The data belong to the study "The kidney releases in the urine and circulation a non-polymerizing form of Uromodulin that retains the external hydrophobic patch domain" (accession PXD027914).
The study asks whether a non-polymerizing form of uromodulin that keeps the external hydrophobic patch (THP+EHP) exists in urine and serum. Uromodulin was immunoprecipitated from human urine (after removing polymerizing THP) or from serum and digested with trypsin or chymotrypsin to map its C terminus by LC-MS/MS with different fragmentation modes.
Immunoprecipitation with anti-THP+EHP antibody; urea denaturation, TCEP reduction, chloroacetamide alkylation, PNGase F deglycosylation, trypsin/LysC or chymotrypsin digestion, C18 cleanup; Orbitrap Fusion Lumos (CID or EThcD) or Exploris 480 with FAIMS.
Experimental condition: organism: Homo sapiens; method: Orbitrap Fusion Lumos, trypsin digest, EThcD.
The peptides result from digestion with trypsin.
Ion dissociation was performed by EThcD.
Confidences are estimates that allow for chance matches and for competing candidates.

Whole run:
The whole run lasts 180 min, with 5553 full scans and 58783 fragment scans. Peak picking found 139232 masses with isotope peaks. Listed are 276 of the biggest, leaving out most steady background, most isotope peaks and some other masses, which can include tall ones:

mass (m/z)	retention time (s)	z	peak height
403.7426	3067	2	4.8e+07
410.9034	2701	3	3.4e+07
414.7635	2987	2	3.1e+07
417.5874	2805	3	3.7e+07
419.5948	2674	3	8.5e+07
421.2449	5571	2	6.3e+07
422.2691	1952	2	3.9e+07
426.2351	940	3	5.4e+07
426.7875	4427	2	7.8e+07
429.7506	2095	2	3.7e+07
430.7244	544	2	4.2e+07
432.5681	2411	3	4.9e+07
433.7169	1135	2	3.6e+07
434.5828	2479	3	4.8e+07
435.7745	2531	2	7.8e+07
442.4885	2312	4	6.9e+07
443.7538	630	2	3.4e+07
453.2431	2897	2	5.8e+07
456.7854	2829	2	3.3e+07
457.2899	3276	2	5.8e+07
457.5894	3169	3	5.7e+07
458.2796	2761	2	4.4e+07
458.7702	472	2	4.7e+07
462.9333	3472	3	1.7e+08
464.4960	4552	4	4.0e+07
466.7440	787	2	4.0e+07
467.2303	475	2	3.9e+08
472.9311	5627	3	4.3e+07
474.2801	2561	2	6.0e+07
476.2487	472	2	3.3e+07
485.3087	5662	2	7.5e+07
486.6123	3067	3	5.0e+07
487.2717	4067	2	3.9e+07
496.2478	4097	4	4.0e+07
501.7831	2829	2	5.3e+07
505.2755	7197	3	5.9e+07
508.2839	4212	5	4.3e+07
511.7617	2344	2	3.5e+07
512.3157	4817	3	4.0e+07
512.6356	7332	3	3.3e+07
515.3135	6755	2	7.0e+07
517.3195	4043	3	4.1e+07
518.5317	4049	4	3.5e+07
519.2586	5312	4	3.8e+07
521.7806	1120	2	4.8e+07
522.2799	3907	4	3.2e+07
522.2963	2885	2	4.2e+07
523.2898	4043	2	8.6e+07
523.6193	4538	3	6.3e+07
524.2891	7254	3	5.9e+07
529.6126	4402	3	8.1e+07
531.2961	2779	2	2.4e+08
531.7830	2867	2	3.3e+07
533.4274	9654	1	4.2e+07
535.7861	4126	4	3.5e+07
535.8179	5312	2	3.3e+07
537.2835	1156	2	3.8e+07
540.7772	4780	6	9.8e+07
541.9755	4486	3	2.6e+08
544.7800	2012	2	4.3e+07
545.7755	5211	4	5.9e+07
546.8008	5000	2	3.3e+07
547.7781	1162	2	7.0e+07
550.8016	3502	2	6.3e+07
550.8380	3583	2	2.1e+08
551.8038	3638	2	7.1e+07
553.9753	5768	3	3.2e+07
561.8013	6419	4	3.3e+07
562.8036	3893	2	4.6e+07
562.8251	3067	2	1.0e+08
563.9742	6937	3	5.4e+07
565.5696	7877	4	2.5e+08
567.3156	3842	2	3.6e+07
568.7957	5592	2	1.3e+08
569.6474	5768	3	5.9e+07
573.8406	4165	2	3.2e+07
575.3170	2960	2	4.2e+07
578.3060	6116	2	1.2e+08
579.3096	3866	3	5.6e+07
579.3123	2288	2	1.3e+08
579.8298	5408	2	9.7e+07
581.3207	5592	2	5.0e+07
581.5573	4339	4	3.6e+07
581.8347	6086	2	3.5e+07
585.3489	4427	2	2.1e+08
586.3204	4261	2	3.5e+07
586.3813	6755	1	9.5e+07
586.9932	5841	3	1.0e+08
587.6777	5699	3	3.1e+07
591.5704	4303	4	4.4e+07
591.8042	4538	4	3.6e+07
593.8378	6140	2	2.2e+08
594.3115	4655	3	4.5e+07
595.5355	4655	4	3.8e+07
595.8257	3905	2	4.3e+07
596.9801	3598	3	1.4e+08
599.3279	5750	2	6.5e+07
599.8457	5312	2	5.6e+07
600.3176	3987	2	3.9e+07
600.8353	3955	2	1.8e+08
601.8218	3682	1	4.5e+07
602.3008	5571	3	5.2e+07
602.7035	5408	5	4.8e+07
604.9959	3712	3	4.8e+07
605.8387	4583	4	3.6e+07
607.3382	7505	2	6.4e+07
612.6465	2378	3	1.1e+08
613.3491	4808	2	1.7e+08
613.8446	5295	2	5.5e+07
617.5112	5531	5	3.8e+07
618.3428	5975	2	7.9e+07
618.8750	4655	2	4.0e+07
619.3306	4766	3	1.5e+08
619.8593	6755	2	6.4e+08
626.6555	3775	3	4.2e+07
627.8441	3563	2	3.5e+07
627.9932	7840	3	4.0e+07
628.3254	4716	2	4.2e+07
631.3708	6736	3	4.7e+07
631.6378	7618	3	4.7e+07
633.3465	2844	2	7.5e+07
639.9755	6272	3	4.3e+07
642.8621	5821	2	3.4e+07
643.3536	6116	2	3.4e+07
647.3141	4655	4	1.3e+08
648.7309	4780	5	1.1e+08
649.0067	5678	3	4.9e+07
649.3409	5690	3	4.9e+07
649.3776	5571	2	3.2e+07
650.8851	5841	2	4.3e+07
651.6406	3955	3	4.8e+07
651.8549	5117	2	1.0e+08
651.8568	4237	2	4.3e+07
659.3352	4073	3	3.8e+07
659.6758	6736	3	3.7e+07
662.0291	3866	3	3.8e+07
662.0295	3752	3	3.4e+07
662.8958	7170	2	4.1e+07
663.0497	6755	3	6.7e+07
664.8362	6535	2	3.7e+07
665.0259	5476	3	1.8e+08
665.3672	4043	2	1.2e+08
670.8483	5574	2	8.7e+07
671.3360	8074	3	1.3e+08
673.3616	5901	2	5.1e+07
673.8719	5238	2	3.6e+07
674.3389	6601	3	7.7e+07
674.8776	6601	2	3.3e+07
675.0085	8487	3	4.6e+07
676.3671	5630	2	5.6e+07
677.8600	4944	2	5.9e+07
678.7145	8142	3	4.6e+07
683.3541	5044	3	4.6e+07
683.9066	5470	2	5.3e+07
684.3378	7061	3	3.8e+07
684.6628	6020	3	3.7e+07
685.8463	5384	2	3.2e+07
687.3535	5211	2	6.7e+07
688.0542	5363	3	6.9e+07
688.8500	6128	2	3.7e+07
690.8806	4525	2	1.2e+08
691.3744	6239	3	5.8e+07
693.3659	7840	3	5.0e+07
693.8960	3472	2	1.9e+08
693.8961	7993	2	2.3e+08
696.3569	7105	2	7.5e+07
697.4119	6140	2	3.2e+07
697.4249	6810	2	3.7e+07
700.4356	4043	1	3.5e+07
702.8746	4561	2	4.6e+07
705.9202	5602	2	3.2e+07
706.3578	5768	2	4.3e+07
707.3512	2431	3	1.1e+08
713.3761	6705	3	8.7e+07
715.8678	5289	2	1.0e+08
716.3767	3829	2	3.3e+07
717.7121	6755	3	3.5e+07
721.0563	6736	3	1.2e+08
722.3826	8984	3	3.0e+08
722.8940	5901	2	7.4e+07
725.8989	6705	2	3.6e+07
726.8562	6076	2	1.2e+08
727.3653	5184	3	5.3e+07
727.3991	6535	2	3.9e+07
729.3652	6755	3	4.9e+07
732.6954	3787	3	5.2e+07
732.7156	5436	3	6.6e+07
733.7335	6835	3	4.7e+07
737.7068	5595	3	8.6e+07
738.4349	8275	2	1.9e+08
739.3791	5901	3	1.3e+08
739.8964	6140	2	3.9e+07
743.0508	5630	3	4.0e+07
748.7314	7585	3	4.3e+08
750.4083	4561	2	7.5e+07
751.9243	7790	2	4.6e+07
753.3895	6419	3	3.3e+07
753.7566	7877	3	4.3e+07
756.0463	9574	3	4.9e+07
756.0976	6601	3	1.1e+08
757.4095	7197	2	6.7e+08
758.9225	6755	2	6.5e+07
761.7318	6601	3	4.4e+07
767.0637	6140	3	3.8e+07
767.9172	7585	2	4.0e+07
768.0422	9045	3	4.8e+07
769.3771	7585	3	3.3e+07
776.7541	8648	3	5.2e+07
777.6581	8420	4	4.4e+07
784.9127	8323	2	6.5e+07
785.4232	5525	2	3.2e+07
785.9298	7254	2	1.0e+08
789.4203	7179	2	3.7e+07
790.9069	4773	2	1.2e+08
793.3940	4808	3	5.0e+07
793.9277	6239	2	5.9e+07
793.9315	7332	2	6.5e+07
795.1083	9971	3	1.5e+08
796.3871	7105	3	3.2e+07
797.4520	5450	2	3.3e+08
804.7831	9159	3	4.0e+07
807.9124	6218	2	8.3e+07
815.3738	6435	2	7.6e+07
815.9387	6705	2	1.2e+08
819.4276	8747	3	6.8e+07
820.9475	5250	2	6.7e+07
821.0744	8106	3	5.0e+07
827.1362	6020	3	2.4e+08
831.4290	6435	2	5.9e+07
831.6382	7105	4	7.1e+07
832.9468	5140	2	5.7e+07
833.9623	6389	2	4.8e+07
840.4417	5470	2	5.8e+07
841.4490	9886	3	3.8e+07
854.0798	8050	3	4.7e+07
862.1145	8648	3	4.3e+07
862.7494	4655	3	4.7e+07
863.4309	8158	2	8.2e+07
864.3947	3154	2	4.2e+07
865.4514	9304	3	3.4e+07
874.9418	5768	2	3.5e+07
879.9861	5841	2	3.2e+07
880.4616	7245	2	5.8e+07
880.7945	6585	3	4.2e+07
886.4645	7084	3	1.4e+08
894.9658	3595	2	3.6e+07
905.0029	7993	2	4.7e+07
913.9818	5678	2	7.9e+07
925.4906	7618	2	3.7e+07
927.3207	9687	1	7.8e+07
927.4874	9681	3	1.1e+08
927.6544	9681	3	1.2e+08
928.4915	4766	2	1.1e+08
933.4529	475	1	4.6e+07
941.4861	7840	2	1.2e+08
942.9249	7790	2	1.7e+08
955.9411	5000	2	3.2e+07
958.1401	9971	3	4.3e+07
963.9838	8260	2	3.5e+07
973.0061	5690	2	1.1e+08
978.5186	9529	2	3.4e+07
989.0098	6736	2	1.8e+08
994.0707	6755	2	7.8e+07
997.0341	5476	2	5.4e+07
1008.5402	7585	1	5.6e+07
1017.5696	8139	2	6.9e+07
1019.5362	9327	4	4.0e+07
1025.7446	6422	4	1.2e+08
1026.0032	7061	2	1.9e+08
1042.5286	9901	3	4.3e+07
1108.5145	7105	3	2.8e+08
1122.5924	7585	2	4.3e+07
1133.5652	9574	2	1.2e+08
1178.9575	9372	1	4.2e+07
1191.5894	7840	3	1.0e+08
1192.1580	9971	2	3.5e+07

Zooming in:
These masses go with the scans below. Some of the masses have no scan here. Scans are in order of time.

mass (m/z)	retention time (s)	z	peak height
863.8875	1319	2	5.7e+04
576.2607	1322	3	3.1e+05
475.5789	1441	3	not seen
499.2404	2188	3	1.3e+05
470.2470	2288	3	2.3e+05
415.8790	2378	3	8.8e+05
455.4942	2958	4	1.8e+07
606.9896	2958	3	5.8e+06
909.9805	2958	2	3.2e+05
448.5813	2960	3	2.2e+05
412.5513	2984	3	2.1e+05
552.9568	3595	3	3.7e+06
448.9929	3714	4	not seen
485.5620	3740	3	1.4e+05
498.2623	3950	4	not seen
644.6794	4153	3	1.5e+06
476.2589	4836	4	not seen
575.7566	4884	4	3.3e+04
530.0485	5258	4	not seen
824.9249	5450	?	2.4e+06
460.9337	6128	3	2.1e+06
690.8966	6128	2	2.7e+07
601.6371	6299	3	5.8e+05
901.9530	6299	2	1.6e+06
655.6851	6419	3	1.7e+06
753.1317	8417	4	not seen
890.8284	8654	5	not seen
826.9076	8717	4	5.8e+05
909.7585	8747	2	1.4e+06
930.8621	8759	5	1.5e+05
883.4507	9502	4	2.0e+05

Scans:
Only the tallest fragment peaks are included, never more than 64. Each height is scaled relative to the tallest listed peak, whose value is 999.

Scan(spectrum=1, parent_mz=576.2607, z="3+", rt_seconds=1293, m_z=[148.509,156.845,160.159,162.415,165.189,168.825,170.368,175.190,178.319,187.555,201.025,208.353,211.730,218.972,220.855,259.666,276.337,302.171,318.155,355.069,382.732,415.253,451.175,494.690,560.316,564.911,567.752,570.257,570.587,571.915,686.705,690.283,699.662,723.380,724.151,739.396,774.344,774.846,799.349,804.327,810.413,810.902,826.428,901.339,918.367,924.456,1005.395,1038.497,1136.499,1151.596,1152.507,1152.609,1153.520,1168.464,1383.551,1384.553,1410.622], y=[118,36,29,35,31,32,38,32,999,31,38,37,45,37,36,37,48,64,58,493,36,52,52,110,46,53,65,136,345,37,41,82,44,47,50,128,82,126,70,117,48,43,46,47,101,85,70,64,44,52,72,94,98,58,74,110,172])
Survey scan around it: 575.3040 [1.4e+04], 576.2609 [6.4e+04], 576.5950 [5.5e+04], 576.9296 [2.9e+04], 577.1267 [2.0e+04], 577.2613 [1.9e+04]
Putative peptide: YHEQDNNSYSQLTK
Probability correct: 99%
Peak annotations: 570.587 (prec-17^3) | 1410.622 (z12) | 570.257 (prec-18^3) | 739.396 (y6) | 774.846 (z13^2 isotope) | 804.327 (c6) | 494.690 (b8^2) | 1384.553 (c11 isotope) | 918.367 (c7) | 1153.520 (z10) | 924.456 (z8) | 690.283 (c5) | 774.344 (z13^2) | 1383.551 (c11) | 1152.507 (y10-17) | 799.349 (c13^2) | 1005.395 (c8) | 1038.497 (z9) | 318.155 (c2) | 1168.464 (c9) | 451.175 (b7^2) | 810.413 (z7) | 901.339 (b7) | 723.380 (z6) | 560.316 (z5) | 826.428 (y7)

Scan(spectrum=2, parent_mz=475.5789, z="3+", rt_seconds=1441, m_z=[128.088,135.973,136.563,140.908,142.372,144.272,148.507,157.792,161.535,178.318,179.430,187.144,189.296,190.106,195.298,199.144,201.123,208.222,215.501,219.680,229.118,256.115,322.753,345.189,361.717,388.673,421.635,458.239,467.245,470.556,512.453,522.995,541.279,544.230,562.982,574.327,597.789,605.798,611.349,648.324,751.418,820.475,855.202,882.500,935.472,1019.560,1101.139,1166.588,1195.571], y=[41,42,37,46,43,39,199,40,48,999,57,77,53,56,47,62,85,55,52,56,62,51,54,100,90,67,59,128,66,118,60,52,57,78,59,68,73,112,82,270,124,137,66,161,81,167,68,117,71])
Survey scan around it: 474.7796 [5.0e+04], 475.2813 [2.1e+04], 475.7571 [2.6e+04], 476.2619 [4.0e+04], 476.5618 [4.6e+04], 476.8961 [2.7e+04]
Putative peptide: TIELHLTGHM[+15.9949]EK
Probability correct: 95%
Peak annotations: 648.324 (c11^2) | 1019.560 (c9) | 882.500 (c8) | 1166.588 (c10) | 605.798 (y10^2) | 611.349 (c5) | 544.230 (z4) | 187.144 (a2) | 597.789 (z10^2) | 1195.571 (z10+1) | 541.279 (y9^2)

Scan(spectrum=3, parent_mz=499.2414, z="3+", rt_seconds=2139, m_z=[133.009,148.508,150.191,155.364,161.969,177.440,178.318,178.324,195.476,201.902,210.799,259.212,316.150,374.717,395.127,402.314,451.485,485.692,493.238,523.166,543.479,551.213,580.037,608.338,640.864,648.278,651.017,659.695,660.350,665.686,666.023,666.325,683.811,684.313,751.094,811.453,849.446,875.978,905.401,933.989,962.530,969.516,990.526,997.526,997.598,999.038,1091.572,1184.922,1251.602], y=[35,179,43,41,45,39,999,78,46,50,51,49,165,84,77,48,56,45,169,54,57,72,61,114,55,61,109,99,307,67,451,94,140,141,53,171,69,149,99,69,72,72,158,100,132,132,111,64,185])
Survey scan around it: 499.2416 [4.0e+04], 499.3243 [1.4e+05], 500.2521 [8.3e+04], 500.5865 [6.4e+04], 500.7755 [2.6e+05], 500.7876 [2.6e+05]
Putative peptide: IKGYEGPSLEC[+57.0215]DK
Probability correct: 99%
Peak annotations: 1251.602 (c11) | 493.238 (prec-18^3) | 684.313 (c12^2 isotope) | 683.811 (c12^2) | 608.338 (c5) | 1091.572 (c10) | 905.401 (y8) | 551.213 (y4) | 962.530 (c9) | 849.446 (c8) | 648.278 (z5) | 259.212 (c2)

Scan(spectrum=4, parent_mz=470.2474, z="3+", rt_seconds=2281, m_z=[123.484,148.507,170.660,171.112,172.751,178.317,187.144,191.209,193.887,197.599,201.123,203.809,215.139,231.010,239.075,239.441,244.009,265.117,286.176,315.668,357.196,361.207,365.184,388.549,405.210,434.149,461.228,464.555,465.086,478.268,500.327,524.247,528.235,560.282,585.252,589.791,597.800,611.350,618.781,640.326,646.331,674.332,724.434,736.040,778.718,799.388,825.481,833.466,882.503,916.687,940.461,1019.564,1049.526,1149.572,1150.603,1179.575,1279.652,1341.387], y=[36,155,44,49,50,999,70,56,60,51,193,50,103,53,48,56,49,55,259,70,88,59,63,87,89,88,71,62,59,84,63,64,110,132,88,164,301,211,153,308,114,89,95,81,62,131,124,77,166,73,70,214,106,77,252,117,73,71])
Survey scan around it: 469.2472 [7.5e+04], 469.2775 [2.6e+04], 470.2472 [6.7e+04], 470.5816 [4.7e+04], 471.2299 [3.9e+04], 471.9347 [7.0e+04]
Relative to scan 2, this peptide measures about 15.99 Da lighter. The peaks in common include that scan's c5, c8 and c9. Moved by the same mass, divided by the ion's charge: that scan's c10 to 1150.603, c11^2 to 640.326, y10^2 to 597.800, z4 to 528.235, z10^2 to 589.791.
Putative peptide: TIELHLTGHMEK
Probability correct: 95%
Peak annotations: 640.326 (c11^2) | 597.800 (y10^2) | 1150.603 (c10) | 1019.564 (c9) | 611.350 (c5) | 882.503 (c8) | 589.791 (z10^2) | 799.388 (z7) | 825.481 (c7) | 1179.575 (z10+1) | 646.331 (z11^2) | 528.235 (z4) | 1049.526 (z9) | 215.139 (b2) | 724.434 (c6) | 585.252 (z5) | 1279.652 (c11) | 187.144 (a2) | 361.207 (c3)

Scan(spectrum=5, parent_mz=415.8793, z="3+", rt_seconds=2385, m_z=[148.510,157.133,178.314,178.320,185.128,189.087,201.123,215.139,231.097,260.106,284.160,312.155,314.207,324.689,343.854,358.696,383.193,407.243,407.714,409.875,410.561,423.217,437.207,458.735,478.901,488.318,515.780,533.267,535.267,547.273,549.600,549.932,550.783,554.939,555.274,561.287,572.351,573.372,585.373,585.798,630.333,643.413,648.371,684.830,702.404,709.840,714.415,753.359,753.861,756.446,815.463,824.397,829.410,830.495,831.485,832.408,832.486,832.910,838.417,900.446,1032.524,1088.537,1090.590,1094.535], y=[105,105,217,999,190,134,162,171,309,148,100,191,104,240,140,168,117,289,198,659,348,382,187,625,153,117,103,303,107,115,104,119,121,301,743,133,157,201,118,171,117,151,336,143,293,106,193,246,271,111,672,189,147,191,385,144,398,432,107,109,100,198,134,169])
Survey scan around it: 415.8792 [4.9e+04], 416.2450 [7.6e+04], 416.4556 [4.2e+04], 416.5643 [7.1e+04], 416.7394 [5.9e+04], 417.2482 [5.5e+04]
Putative peptide: ESIAELQHYR
Probability correct: 99%
Peak annotations: 409.875 (prec-18^3) | 458.735 (y7^2) | 423.217 (y6^2) | 1088.537 (c9) | 312.155 (b3-18) | 358.696 (y5^2) | 829.410 (z6) | 343.854 (y8^3) | 189.087 (a2) | 550.783 (z9^2) | 383.193 (b4-18) | 547.273 (c5) | 900.446 (z7)

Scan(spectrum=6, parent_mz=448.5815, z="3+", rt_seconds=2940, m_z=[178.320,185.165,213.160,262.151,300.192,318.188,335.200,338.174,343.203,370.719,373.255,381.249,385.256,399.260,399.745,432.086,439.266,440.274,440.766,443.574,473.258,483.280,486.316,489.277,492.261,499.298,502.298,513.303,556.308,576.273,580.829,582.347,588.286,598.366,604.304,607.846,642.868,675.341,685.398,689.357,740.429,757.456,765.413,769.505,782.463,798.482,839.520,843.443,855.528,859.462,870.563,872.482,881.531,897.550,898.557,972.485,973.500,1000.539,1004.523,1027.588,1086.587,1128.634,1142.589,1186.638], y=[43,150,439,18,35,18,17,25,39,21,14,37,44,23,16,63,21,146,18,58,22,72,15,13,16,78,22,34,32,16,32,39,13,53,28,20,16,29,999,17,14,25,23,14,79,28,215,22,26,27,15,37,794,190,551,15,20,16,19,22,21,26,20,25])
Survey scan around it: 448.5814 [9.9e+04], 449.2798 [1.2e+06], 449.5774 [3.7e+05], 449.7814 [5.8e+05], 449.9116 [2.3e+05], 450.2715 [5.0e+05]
Putative peptide: KGGIEAIADQVSR
Probability correct: 90%
Peak annotations: 872.482 (c9) | 556.308 (b6) | 675.341 (y6) | 604.304 (y5) | 859.462 (y8) | 757.456 (c8) | 1186.638 (c12) | 338.174 (y6^2) | 473.258 (z4) | 843.443 (z8) | 502.298 (c5) | 370.719 (b8^2) | 973.500 (z9+1) | 1142.589 (z11) | 262.151 (y2) | 335.200 (b7^2) | 492.261 (b10^2) | 1000.539 (c10) | 972.485 (z9) | 373.255 (c4) | 740.429 (b8) | 489.277 (y4) | 588.286 (z5)
Probably co-isolated: VISVNPLR (2+), giving 213.160 (b2) | 300.192 (b3) | 385.256 (y3) | 399.260 (b4) | 499.298 (y4) | 513.303 (b5) | 598.366 (y5) | 685.398 (y6) | 798.482 (y7)

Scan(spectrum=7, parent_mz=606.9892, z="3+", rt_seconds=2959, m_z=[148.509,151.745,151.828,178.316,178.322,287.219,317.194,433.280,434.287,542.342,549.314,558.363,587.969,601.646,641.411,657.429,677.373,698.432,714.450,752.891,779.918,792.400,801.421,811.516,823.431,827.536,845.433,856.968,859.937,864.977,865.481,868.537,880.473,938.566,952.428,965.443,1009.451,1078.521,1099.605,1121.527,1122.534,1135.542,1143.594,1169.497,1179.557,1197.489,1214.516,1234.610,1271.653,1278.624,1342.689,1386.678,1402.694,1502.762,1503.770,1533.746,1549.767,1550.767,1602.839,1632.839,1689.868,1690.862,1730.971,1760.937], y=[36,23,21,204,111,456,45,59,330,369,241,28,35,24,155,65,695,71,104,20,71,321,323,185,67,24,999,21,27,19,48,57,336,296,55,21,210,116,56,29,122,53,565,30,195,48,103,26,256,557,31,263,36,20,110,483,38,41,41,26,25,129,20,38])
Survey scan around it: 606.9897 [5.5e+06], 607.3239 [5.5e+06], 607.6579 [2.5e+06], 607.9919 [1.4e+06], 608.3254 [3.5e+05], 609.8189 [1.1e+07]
Putative peptide: IRFDQDC[+57.0215]GIGVKPVSK
Probability correct: 99%
Peak annotations: 845.433 (c15^2) | 677.373 (c5) | 1143.594 (z11) | 1278.624 (c11) | 1533.746 (z14) | 287.219 (c2) | 542.342 (z5) | 434.287 (c3) | 792.400 (c6) | 1386.678 (z13) | 1271.653 (z12) | 549.314 (c4) | 1009.451 (c8) | 1179.557 (c10) | 811.516 (z8) | 641.411 (z6) | 1690.862 (z15+1) | 1122.534 (c9) | 1503.770 (c13) | 714.450 (y7) | 698.432 (z7) | 657.429 (y6) | 433.280 (c3-1) | 868.537 (z9) | 952.428 (c7) | 317.194 (z3) | 1602.839 (c14) | 1550.767 (y14 isotope) | 1549.767 (y14) | 1402.694 (y13) | 1121.527 (c9-1) | 558.363 (y5) | 1689.868 (c15) | 827.536 (y8) | 1502.762 (c13-1)

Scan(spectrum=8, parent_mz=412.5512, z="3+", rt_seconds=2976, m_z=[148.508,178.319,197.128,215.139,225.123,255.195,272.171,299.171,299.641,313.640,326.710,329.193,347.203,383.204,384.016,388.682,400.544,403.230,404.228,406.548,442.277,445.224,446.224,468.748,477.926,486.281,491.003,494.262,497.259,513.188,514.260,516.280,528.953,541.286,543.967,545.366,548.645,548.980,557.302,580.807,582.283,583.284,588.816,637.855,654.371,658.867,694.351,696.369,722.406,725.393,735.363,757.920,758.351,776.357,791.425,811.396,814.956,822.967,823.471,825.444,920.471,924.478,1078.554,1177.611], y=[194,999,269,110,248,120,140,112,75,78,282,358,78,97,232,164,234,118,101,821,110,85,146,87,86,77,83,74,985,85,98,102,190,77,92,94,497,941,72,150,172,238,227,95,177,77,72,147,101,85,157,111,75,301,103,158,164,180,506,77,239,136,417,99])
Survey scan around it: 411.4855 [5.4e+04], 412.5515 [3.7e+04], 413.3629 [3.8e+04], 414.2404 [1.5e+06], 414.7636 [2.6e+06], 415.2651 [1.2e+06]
Putative peptide: ELGEHIDLGPR
Probability correct: 99%
Peak annotations: 497.259 (y9^2) | 406.548 (prec-18^3) | 1078.554 (c10) | 329.193 (y3) | 776.357 (b7-18) | 225.123 (b2-18) | 920.471 (z8) | 583.284 (c5) | 654.371 (z6) | 388.682 (b7-18^2) | 811.396 (c7) | 696.369 (c6) | 446.224 (c4) | 272.171 (y2) | 924.478 (c8) | 442.277 (y4) | 215.139 (a2) | 791.425 (z7) | 404.228 (y7^2) | 468.748 (y8^2) | 445.224 (b8-18^2) | 541.286 (z5) | 557.302 (y5)

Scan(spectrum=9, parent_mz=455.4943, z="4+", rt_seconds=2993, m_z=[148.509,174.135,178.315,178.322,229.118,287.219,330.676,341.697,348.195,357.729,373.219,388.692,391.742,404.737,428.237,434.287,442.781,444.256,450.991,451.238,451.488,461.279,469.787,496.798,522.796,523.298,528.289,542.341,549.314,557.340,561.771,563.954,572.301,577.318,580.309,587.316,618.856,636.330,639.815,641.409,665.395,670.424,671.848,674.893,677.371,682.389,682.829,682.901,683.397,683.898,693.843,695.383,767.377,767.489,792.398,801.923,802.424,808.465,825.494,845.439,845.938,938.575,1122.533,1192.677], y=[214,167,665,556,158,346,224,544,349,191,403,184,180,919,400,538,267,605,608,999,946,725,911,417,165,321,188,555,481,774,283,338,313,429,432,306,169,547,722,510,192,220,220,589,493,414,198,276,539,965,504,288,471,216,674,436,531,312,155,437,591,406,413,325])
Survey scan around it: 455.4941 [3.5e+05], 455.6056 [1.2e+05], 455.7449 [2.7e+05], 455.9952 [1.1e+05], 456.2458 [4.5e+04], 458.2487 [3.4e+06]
Same neutral mass as scan 7, at another charge. The peaks in common include that scan's c3, c4, c5, c6, c9, c15^2, z5 and z6.
Putative peptide: IRFDQDC[+57.0215]GIGVKPVSK
Probability correct: 99%
Peak annotations: 451.238 (prec-17^4) | 451.488 (prec-17^4 isotope) | 639.815 (c11^2) | 792.398 (c6) | 450.991 (prec-18^4) | 845.938 (c15^2 isotope) | 542.341 (z5) | 636.330 (z12^2) | 434.287 (c3) | 802.424 (c14^2 isotope) | 641.409 (z6) | 693.843 (z13^2) | 677.371 (c5) | 549.314 (c4) | 767.377 (z14^2) | 845.439 (c15^2) | 801.923 (c14^2) | 580.309 (y11^2) | 1122.533 (c9) | 287.219 (c2) | 572.301 (z11^2) | 561.771 (c9^2) | 442.781 (y9^2) | 330.676 (b5^2) | 357.729 (y7^2) | 522.796 (y10^2)

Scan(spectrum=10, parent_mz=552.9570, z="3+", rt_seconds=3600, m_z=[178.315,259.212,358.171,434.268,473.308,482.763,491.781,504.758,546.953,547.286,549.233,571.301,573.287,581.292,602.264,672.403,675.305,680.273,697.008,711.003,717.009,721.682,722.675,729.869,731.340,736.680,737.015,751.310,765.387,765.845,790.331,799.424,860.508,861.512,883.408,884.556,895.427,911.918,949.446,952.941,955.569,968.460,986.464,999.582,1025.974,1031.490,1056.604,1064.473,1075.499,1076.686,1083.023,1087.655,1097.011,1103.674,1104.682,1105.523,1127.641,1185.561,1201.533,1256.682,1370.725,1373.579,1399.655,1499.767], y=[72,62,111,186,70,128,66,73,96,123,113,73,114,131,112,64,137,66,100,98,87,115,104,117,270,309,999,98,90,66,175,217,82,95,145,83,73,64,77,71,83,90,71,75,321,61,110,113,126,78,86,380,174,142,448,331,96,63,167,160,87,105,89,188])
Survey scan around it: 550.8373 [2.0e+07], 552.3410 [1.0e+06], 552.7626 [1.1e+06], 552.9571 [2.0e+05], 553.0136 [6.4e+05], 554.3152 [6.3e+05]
Putative peptide: LKDVAQIVDGAENER
Probability correct: 99%
Peak annotations: 1499.767 (c14) | 434.268 (b8^2) | 790.331 (y7) | 1256.682 (c12) | 675.305 (y6) | 547.286 (prec-18^3 isotope) | 602.264 (z5) | 1056.604 (c10) | 1127.641 (c11) | 546.953 (prec-18^3) | 1399.655 (z13) | 1370.725 (c13) | 884.556 (c8) | 999.582 (c9) | 986.464 (z9) | 473.308 (c4) | 491.781 (b9^2) | 672.403 (c6) | 1185.561 (z11) | 259.212 (c2)

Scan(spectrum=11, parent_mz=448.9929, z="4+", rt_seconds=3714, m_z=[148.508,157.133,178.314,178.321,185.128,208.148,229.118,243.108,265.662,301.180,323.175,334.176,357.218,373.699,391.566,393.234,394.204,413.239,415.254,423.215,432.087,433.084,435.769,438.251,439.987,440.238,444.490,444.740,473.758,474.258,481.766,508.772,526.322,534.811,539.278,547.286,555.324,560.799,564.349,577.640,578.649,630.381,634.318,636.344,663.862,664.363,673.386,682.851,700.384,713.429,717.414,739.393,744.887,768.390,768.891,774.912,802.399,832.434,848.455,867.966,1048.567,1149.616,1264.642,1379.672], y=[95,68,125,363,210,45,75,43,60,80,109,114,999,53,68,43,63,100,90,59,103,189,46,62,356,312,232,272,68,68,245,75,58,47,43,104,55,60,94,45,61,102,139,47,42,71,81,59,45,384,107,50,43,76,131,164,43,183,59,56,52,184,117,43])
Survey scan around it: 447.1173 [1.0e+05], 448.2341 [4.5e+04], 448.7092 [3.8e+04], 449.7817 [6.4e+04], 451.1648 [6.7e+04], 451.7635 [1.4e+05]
Putative peptide: IDAILSSMSITDDRKK
Probability correct: 99%
Peak annotations: 444.740 (prec-17^4) | 481.766 (y8^2) | 444.490 (prec-18^4) | 1149.616 (c11) | 832.434 (c15^2) | 774.912 (z14^2) | 634.318 (y11^2) | 768.891 (c14^2 isotope) | 1264.642 (c12) | 323.175 (z5^2) | 717.414 (c7) | 547.286 (y9^2) | 630.381 (c6) | 413.239 (b4) | 768.390 (c14^2) | 229.118 (b2) | 474.258 (z8^2 isotope) | 473.758 (z8^2) | 394.204 (y10^3) | 438.251 (y7^2) | 265.662 (z4^2) | 848.455 (c8) | 423.215 (y11^3) | 682.851 (z12^2) | 526.322 (b5) | 373.699 (z6^2) | 1048.567 (c10) | 739.393 (z13^2) | 208.148 (z3^2) | 700.384 (b7) | 1379.672 (c13) | 539.278 (z9^2)

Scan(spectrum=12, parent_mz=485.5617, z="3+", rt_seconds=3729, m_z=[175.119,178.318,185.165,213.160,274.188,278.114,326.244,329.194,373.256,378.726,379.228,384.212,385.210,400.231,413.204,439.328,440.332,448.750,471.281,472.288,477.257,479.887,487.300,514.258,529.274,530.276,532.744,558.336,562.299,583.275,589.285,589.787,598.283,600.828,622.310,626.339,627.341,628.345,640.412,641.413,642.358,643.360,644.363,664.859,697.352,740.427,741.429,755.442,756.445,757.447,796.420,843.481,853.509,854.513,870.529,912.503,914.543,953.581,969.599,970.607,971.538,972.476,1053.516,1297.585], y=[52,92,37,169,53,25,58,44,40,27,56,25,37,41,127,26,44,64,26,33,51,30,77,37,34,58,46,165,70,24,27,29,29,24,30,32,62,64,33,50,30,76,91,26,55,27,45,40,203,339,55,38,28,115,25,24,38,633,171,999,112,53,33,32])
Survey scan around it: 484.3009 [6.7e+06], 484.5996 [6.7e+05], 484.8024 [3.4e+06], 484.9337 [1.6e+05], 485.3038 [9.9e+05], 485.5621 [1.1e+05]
Putative peptide: YNLPFYTHDER
Probability correct: 45%
Also possible: YNIPFYTHDER 45%
Peak annotations (first sequence): 175.119 (y1) | 532.744 (y8^2) | 1053.516 (c8) | 1297.585 (c10) | 479.887 (prec-17^3) | 589.787 (y9^2 isotope) | 589.285 (y9^2) | 278.114 (b2)

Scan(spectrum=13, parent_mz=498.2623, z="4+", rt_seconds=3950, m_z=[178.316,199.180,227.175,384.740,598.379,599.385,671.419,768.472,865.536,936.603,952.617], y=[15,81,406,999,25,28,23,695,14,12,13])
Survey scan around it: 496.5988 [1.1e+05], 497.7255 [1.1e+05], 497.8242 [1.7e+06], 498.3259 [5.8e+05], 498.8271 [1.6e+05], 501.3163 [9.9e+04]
Putative peptide: MSVVVAEEHQPHLLIC[+57.0215]K
Probability correct: 60%
Also possible: anything else 40%
Peak annotations: no ion series assigned

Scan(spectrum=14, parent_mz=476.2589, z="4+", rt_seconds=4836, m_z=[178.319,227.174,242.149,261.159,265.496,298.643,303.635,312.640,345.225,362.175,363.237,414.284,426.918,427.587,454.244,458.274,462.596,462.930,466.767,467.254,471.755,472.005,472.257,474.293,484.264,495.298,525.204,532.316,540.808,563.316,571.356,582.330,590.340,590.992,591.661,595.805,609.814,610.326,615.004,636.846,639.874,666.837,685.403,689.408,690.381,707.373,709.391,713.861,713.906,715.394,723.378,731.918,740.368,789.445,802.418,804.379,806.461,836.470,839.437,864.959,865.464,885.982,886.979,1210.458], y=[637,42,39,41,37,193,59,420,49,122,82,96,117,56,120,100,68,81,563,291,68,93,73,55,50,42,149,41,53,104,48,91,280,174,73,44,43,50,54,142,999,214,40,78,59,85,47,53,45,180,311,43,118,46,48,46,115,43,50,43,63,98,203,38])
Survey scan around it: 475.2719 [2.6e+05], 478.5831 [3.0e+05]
Putative peptide: DHGNTVVVIEHNLDVIK
Probability correct: 99%
Peak annotations: 639.874 (y11^2) | 312.640 (b6^2) | 723.378 (c13^2) | 590.340 (y10^2) | 666.837 (c12^2) | 590.992 (z16^3) | 525.204 (b5) | 362.175 (b7^2) | 740.368 (c7) | 426.918 (y11^3) | 458.274 (z4) | 885.982 (z16^2) | 472.005 (prec-17^4) | 582.330 (z10^2) | 689.408 (y12^2) | 472.257 (prec-17^4 isotope) | 471.755 (prec-18^4) | 303.635 (b6-18^2) | 474.293 (y4) | 540.808 (y9^2) | 839.437 (c8) | 484.264 (y8^2) | 571.356 (z5) | 609.814 (c11^2) | 731.918 (z13^2) | 685.403 (z6)

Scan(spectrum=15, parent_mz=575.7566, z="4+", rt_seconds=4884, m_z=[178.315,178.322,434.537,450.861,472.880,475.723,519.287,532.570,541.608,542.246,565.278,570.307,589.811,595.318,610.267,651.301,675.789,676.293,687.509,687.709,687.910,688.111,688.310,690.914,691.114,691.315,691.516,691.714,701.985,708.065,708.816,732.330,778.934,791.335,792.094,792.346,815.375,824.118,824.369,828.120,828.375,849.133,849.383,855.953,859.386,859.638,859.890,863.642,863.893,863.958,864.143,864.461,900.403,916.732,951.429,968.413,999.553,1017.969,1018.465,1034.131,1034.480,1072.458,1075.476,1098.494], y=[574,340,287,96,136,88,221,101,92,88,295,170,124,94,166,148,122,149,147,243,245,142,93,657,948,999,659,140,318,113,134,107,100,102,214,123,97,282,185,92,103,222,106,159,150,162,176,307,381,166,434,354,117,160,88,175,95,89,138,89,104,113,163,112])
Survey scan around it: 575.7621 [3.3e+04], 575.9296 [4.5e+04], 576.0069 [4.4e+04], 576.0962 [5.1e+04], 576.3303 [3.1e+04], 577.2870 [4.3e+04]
Putative peptide: NPHDIELMMFAQANSEHC[+57.0215]R
Probability correct: 90%
Peak annotations: 968.413 (z16^2) | 610.267 (y10^2) | 676.293 (y11^2 isotope) | 675.789 (y11^2) | 1072.458 (y9) | 1098.494 (c9) | 815.375 (c14^2) | 450.861 (y11^3) | 688.310 (b6-18) | 475.723 (b8^2)

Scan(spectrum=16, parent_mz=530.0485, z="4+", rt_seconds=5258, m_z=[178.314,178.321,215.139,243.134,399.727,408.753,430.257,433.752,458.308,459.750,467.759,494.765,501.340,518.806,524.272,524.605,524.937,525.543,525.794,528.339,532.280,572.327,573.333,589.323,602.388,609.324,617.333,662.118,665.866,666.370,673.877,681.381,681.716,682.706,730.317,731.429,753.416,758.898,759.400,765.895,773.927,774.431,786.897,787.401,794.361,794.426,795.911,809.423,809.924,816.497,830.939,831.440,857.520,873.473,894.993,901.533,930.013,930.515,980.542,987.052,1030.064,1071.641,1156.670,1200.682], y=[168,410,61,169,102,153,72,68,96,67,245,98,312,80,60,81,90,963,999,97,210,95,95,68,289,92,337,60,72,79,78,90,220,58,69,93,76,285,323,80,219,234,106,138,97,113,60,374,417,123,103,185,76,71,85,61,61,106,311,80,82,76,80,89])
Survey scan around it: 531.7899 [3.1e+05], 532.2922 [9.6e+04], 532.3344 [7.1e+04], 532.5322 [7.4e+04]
Putative peptide: ELLKTEGLGIEFQADGIKR
Probability correct: 99%
Peak annotations: 525.794 (prec-17^4) | 525.543 (prec-18^4) | 809.924 (z15^2 isotope) | 809.423 (z15^2) | 617.333 (y11^2) | 759.400 (z14^2 isotope) | 501.340 (c4) | 980.542 (c18^2) | 602.388 (c5) | 758.898 (z14^2) | 467.759 (y8^2) | 774.431 (c14^2 isotope) | 773.927 (c14^2) | 532.280 (y9^2) | 831.440 (c15^2) | 243.134 (b2) | 930.515 (z17^2 isotope) | 458.308 (z4+1) | 573.333 (z5+1) | 572.327 (z5) | 731.429 (c6) | 609.324 (z11^2) | 1200.682 (c11) | 518.806 (b10-18^2) | 666.370 (b12^2 isotope) | 673.877 (y12^2) | 753.416 (b7-18) | 1071.641 (c10) | 665.866 (b12^2) | 873.473 (z16^2) | 433.752 (b8-18^2) | 459.750 (z8^2) | 930.013 (z17^2) | 215.139 (a2) | 901.533 (c8) | 524.272 (z9^2)

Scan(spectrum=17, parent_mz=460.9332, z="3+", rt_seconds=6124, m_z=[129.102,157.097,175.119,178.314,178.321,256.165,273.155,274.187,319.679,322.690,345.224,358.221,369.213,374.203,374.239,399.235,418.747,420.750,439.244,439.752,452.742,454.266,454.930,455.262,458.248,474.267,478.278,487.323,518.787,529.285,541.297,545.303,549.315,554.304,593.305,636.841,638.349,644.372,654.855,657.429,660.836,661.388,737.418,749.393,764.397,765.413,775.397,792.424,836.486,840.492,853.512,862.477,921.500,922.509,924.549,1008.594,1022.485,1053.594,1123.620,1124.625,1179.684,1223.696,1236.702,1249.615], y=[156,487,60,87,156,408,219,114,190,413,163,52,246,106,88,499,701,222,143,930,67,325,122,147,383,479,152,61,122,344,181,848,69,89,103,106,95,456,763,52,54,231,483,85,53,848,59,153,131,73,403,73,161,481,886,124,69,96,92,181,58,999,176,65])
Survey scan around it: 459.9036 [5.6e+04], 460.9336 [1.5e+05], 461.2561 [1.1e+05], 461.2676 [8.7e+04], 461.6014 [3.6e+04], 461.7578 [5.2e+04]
Putative peptide: QLDIAPVVAEAVR
Probability correct: 99%
Peak annotations: 1223.696 (c12) | 924.549 (c9) | 545.303 (y5) | 737.418 (b7) | 474.267 (y4) | 644.372 (y6) | 322.690 (y6^2) | 853.512 (c8) | 458.248 (z4) | 529.285 (z5) | 420.750 (y8^2) | 273.155 (y5^2) | 541.297 (b5) | 1124.625 (c11) | 1236.702 (z12) | 345.224 (y3) | 455.262 (prec-18^3 isotope) | 836.486 (b8) | 1008.594 (z10) | 454.930 (prec-18^3) | 274.187 (y2) | 374.203 (c3) | 1053.594 (c10) | 638.349 (b6) | 1123.620 (z11) | 840.492 (y8) | 175.119 (y1)

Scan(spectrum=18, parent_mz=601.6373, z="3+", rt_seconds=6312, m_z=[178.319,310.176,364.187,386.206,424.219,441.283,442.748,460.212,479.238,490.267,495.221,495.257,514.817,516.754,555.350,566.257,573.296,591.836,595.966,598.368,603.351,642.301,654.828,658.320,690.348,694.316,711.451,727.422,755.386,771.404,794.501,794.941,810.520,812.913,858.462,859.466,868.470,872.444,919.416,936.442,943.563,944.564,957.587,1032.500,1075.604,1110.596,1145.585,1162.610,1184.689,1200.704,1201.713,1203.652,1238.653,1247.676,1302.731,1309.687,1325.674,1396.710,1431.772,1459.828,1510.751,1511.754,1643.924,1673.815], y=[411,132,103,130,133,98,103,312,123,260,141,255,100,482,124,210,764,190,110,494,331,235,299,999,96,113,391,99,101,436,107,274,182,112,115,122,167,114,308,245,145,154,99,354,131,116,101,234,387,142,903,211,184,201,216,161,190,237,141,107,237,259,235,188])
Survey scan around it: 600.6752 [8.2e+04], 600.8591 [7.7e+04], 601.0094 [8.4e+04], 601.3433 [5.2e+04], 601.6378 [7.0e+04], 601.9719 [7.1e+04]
Putative peptide: YADQAQLELIYANYK
Probability correct: 99%
Peak annotations: 658.320 (y5) | 771.404 (y6) | 1032.500 (b9) | 919.416 (b8) | 1511.754 (c13 isotope) | 495.257 (y4) | 936.442 (c8) | 1396.710 (c12) | 1510.751 (c13) | 642.301 (z5) | 1162.610 (c10) | 566.257 (c5) | 1325.674 (c11) | 1673.815 (c14) | 1238.653 (z10) | 868.470 (z7) | 1309.687 (z11) | 495.221 (c4) | 424.219 (y3) | 310.176 (y2) | 386.206 (y6^2) | 479.238 (z4) | 1110.596 (z9) | 694.316 (c6) | 595.966 (prec-17^3) | 442.748 (y7^2) | 755.386 (z6) | 1145.585 (b10)
Probably co-isolated: TAAFVLPVLNR (2+), giving 490.267 (b5) | 598.368 (y5) | 603.351 (b6) | 711.451 (y6) | 810.520 (y7) | 957.587 (y8)

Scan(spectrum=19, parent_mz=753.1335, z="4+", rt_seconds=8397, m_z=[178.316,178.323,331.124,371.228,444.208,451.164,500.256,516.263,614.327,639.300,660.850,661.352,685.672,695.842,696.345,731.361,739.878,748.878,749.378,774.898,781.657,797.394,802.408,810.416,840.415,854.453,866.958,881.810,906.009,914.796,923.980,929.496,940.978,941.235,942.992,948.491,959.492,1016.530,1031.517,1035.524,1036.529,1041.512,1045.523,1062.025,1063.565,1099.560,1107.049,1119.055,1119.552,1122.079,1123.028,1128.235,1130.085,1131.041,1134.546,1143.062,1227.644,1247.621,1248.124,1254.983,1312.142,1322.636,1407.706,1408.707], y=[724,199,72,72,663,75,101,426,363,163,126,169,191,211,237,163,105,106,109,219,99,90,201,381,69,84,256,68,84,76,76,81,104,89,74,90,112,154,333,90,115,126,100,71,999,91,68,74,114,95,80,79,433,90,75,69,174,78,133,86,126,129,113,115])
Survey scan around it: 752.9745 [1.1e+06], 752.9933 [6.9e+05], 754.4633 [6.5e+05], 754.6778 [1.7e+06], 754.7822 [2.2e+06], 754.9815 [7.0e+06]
Putative peptide: VLHVYNWSDYIAPDTIANFEKESGIK
Probability correct: 99%
Peak annotations: 516.263 (y5-17) | 810.416 (y15^2) | 866.958 (y16^2) | 696.345 (b11^2 isotope) | 774.898 (y14^2) | 695.842 (b11^2) | 802.408 (z15^2) | 661.352 (z12^2 isotope) | 731.361 (b12^2) | 639.300 (b10^2) | 1016.530 (c8) | 1248.124 (c21^2 isotope) | 1322.636 (z23^2) | 1312.142 (c22^2) | 660.850 (z12^2) | 1041.512 (z19^2) | 1408.707 (c11 isotope) | 1036.529 (z9+1) | 1119.552 (c19^2 isotope) | 1407.706 (c11) | 748.878 (prec-17^4) | 739.878 (c12^2) | 500.256 (b8^2) | 1045.523 (c18^2) | 948.491 (y17^2) | 1035.524 (z9) | 929.496 (c7) | 1247.621 (c21^2) | 1134.546 (z20^2) | 1119.055 (c19^2)

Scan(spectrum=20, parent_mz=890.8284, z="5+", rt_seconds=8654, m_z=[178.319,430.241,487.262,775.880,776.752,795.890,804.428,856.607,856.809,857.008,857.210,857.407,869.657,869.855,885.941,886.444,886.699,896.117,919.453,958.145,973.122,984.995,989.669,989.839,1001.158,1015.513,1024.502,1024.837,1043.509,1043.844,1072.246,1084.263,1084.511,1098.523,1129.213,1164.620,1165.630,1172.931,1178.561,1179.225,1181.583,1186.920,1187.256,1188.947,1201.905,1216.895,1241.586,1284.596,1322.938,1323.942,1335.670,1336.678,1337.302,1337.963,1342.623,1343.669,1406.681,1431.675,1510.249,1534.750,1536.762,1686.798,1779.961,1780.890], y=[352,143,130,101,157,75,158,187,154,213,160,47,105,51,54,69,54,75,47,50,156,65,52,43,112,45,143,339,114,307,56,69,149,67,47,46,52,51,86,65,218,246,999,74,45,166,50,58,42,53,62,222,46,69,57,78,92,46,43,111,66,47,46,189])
Putative peptide: TAPTAIMTDWVTTQKPADDFFVLDEC[+57.0215]ELRDTHEDGGIVR
Probability correct: 60%
Also possible: anything else 40%
Peak annotations: 804.428 (c8) | 973.122 (z25^3) | 1534.750 (c14) | 1406.681 (c13) | 1098.523 (y10) | 1284.596 (c33^3) | 1241.586 (c32^3) | 919.453 (c9) | 1431.675 (c38^3) | 1322.938 (c34^3)

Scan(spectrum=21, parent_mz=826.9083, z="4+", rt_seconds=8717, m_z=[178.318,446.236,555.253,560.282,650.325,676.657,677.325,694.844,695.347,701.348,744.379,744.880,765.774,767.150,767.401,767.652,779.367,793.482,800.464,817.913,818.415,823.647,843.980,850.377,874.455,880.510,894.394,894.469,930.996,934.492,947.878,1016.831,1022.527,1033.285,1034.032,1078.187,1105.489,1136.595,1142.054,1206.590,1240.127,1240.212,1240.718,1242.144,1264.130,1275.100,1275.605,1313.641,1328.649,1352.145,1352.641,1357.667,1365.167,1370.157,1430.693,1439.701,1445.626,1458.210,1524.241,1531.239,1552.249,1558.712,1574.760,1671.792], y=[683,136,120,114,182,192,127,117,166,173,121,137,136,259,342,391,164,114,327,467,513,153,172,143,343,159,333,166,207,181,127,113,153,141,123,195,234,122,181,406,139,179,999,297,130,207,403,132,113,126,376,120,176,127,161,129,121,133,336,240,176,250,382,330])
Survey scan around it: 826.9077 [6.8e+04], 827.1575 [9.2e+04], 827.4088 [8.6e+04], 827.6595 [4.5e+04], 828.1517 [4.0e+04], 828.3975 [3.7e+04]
Putative peptide: GQGSVFGEDNPNPELLFVDHIEHGPLPFSR
Probability correct: 99%
Peak annotations: 818.415 (z14^2 isotope) | 817.913 (z14^2) | 1275.605 (c23^2 isotope) | 1352.641 (c25^2 isotope) | 874.455 (z15^2) | 894.394 (c9) | 1671.792 (c16) | 1558.712 (c15) | 1105.489 (c11) | 1275.100 (c23^2) | 930.996 (z16^2) | 650.325 (c7) | 1142.054 (c21^2) | 1552.249 (z28^2) | 1365.167 (y24^2) | 695.347 (z12^2 isotope) | 894.469 (z8) | 779.367 (c8) | 1430.693 (z25^2) | 744.880 (z13^2 isotope) | 446.236 (c5) | 1264.130 (z22^2) | 1439.701 (b27-18^2) | 1352.145 (c25^2) | 1136.595 (z10) | 1445.626 (c14) | 744.379 (z13^2) | 694.844 (z12^2) | 1328.649 (z23^2)

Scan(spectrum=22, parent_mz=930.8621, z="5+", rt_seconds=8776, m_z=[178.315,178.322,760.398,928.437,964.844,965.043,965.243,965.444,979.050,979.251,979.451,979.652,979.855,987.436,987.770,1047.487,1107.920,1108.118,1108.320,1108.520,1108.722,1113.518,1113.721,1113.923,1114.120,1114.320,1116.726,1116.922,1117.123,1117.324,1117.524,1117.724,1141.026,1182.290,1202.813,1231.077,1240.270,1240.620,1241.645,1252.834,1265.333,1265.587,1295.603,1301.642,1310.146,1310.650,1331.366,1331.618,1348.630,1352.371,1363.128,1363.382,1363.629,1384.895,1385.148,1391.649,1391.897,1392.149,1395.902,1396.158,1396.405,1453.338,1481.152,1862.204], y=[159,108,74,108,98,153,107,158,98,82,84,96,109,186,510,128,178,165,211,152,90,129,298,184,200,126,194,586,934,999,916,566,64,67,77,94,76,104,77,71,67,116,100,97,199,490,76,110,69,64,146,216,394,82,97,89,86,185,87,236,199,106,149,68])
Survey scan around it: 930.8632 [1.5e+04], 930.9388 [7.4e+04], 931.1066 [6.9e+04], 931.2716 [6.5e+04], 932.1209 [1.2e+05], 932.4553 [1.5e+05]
Putative peptide: unidentified

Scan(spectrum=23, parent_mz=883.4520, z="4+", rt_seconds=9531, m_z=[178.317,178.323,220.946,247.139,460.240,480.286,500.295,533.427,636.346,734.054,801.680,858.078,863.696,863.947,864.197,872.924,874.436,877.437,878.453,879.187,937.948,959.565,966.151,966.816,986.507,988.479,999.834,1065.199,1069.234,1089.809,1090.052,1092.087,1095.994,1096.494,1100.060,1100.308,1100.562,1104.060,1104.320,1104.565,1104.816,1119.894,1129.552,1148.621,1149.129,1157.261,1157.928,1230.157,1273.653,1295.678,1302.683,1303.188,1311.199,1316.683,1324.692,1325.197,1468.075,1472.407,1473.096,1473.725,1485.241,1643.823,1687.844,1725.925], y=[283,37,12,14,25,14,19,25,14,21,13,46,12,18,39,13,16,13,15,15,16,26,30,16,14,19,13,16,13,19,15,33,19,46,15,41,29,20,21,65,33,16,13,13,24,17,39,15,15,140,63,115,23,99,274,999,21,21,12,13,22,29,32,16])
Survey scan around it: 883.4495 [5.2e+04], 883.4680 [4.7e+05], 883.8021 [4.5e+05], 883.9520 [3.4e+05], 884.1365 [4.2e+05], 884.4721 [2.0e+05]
Putative peptide: TQKPDQC[+57.0215]LGEWIDREALAEAM[+15.9949]IPLIGQLYR
Probability correct: 80%
Also possible: TQKPDQC[+57.0215]LGEWIDREAIAEAM[+15.9949]IPLIGQLYR 10%
Peak annotations (first sequence): 858.078 (b22^3) | 959.565 (y8) | 1485.241 (c26^2) | 988.479 (c8) | 1065.199 (b28^3) | 879.187 (prec-17^4) | 247.139 (c2) | 636.346 (y5) | 480.286 (y8^2) | 1129.552 (c19^2) | 872.924 (c14^2) | 1473.725 (c12)

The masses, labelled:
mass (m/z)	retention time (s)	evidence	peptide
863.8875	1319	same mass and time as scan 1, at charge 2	YHEQDNNSYSQLTK
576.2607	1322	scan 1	YHEQDNNSYSQLTK
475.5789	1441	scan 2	TIELHLTGHM[+15.9949]EK
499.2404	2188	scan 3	IKGYEGPSLEC[+57.0215]DK
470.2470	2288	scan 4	TIELHLTGHMEK
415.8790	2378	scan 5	ESIAELQHYR
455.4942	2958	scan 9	IRFDQDC[+57.0215]GIGVKPVSK
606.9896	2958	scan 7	IRFDQDC[+57.0215]GIGVKPVSK
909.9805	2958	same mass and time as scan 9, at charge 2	IRFDQDC[+57.0215]GIGVKPVSK
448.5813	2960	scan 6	KGGIEAIADQVSR
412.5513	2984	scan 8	ELGEHIDLGPR
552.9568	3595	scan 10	LKDVAQIVDGAENER
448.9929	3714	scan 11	IDAILSSMSITDDRKK
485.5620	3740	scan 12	YNLPFYTHDER (I or L uncertain)
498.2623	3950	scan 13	MSVVVAEEHQPHLLIC[+57.0215]K (uncertain)
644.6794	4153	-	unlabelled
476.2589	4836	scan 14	DHGNTVVVIEHNLDVIK
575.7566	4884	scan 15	NPHDIELMMFAQANSEHC[+57.0215]R
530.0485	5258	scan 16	ELLKTEGLGIEFQADGIKR
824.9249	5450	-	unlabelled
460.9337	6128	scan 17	QLDIAPVVAEAVR
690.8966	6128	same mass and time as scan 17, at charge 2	QLDIAPVVAEAVR
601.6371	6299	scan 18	YADQAQLELIYANYK
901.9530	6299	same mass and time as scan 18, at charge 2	YADQAQLELIYANYK
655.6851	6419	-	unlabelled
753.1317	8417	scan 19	VLHVYNWSDYIAPDTIANFEKESGIK
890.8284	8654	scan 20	TAPTAIMTDWVTTQKPADDFFVLDEC[+57.0215]ELRDTHEDGGIVR (uncertain)
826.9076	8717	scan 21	GQGSVFGEDNPNPELLFVDHIEHGPLPFSR
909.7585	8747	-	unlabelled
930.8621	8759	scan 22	unlabelled
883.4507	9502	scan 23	TQKPDQC[+57.0215]LGEWIDREALAEAM[+15.9949]IPLIGQLYR (I or L uncertain)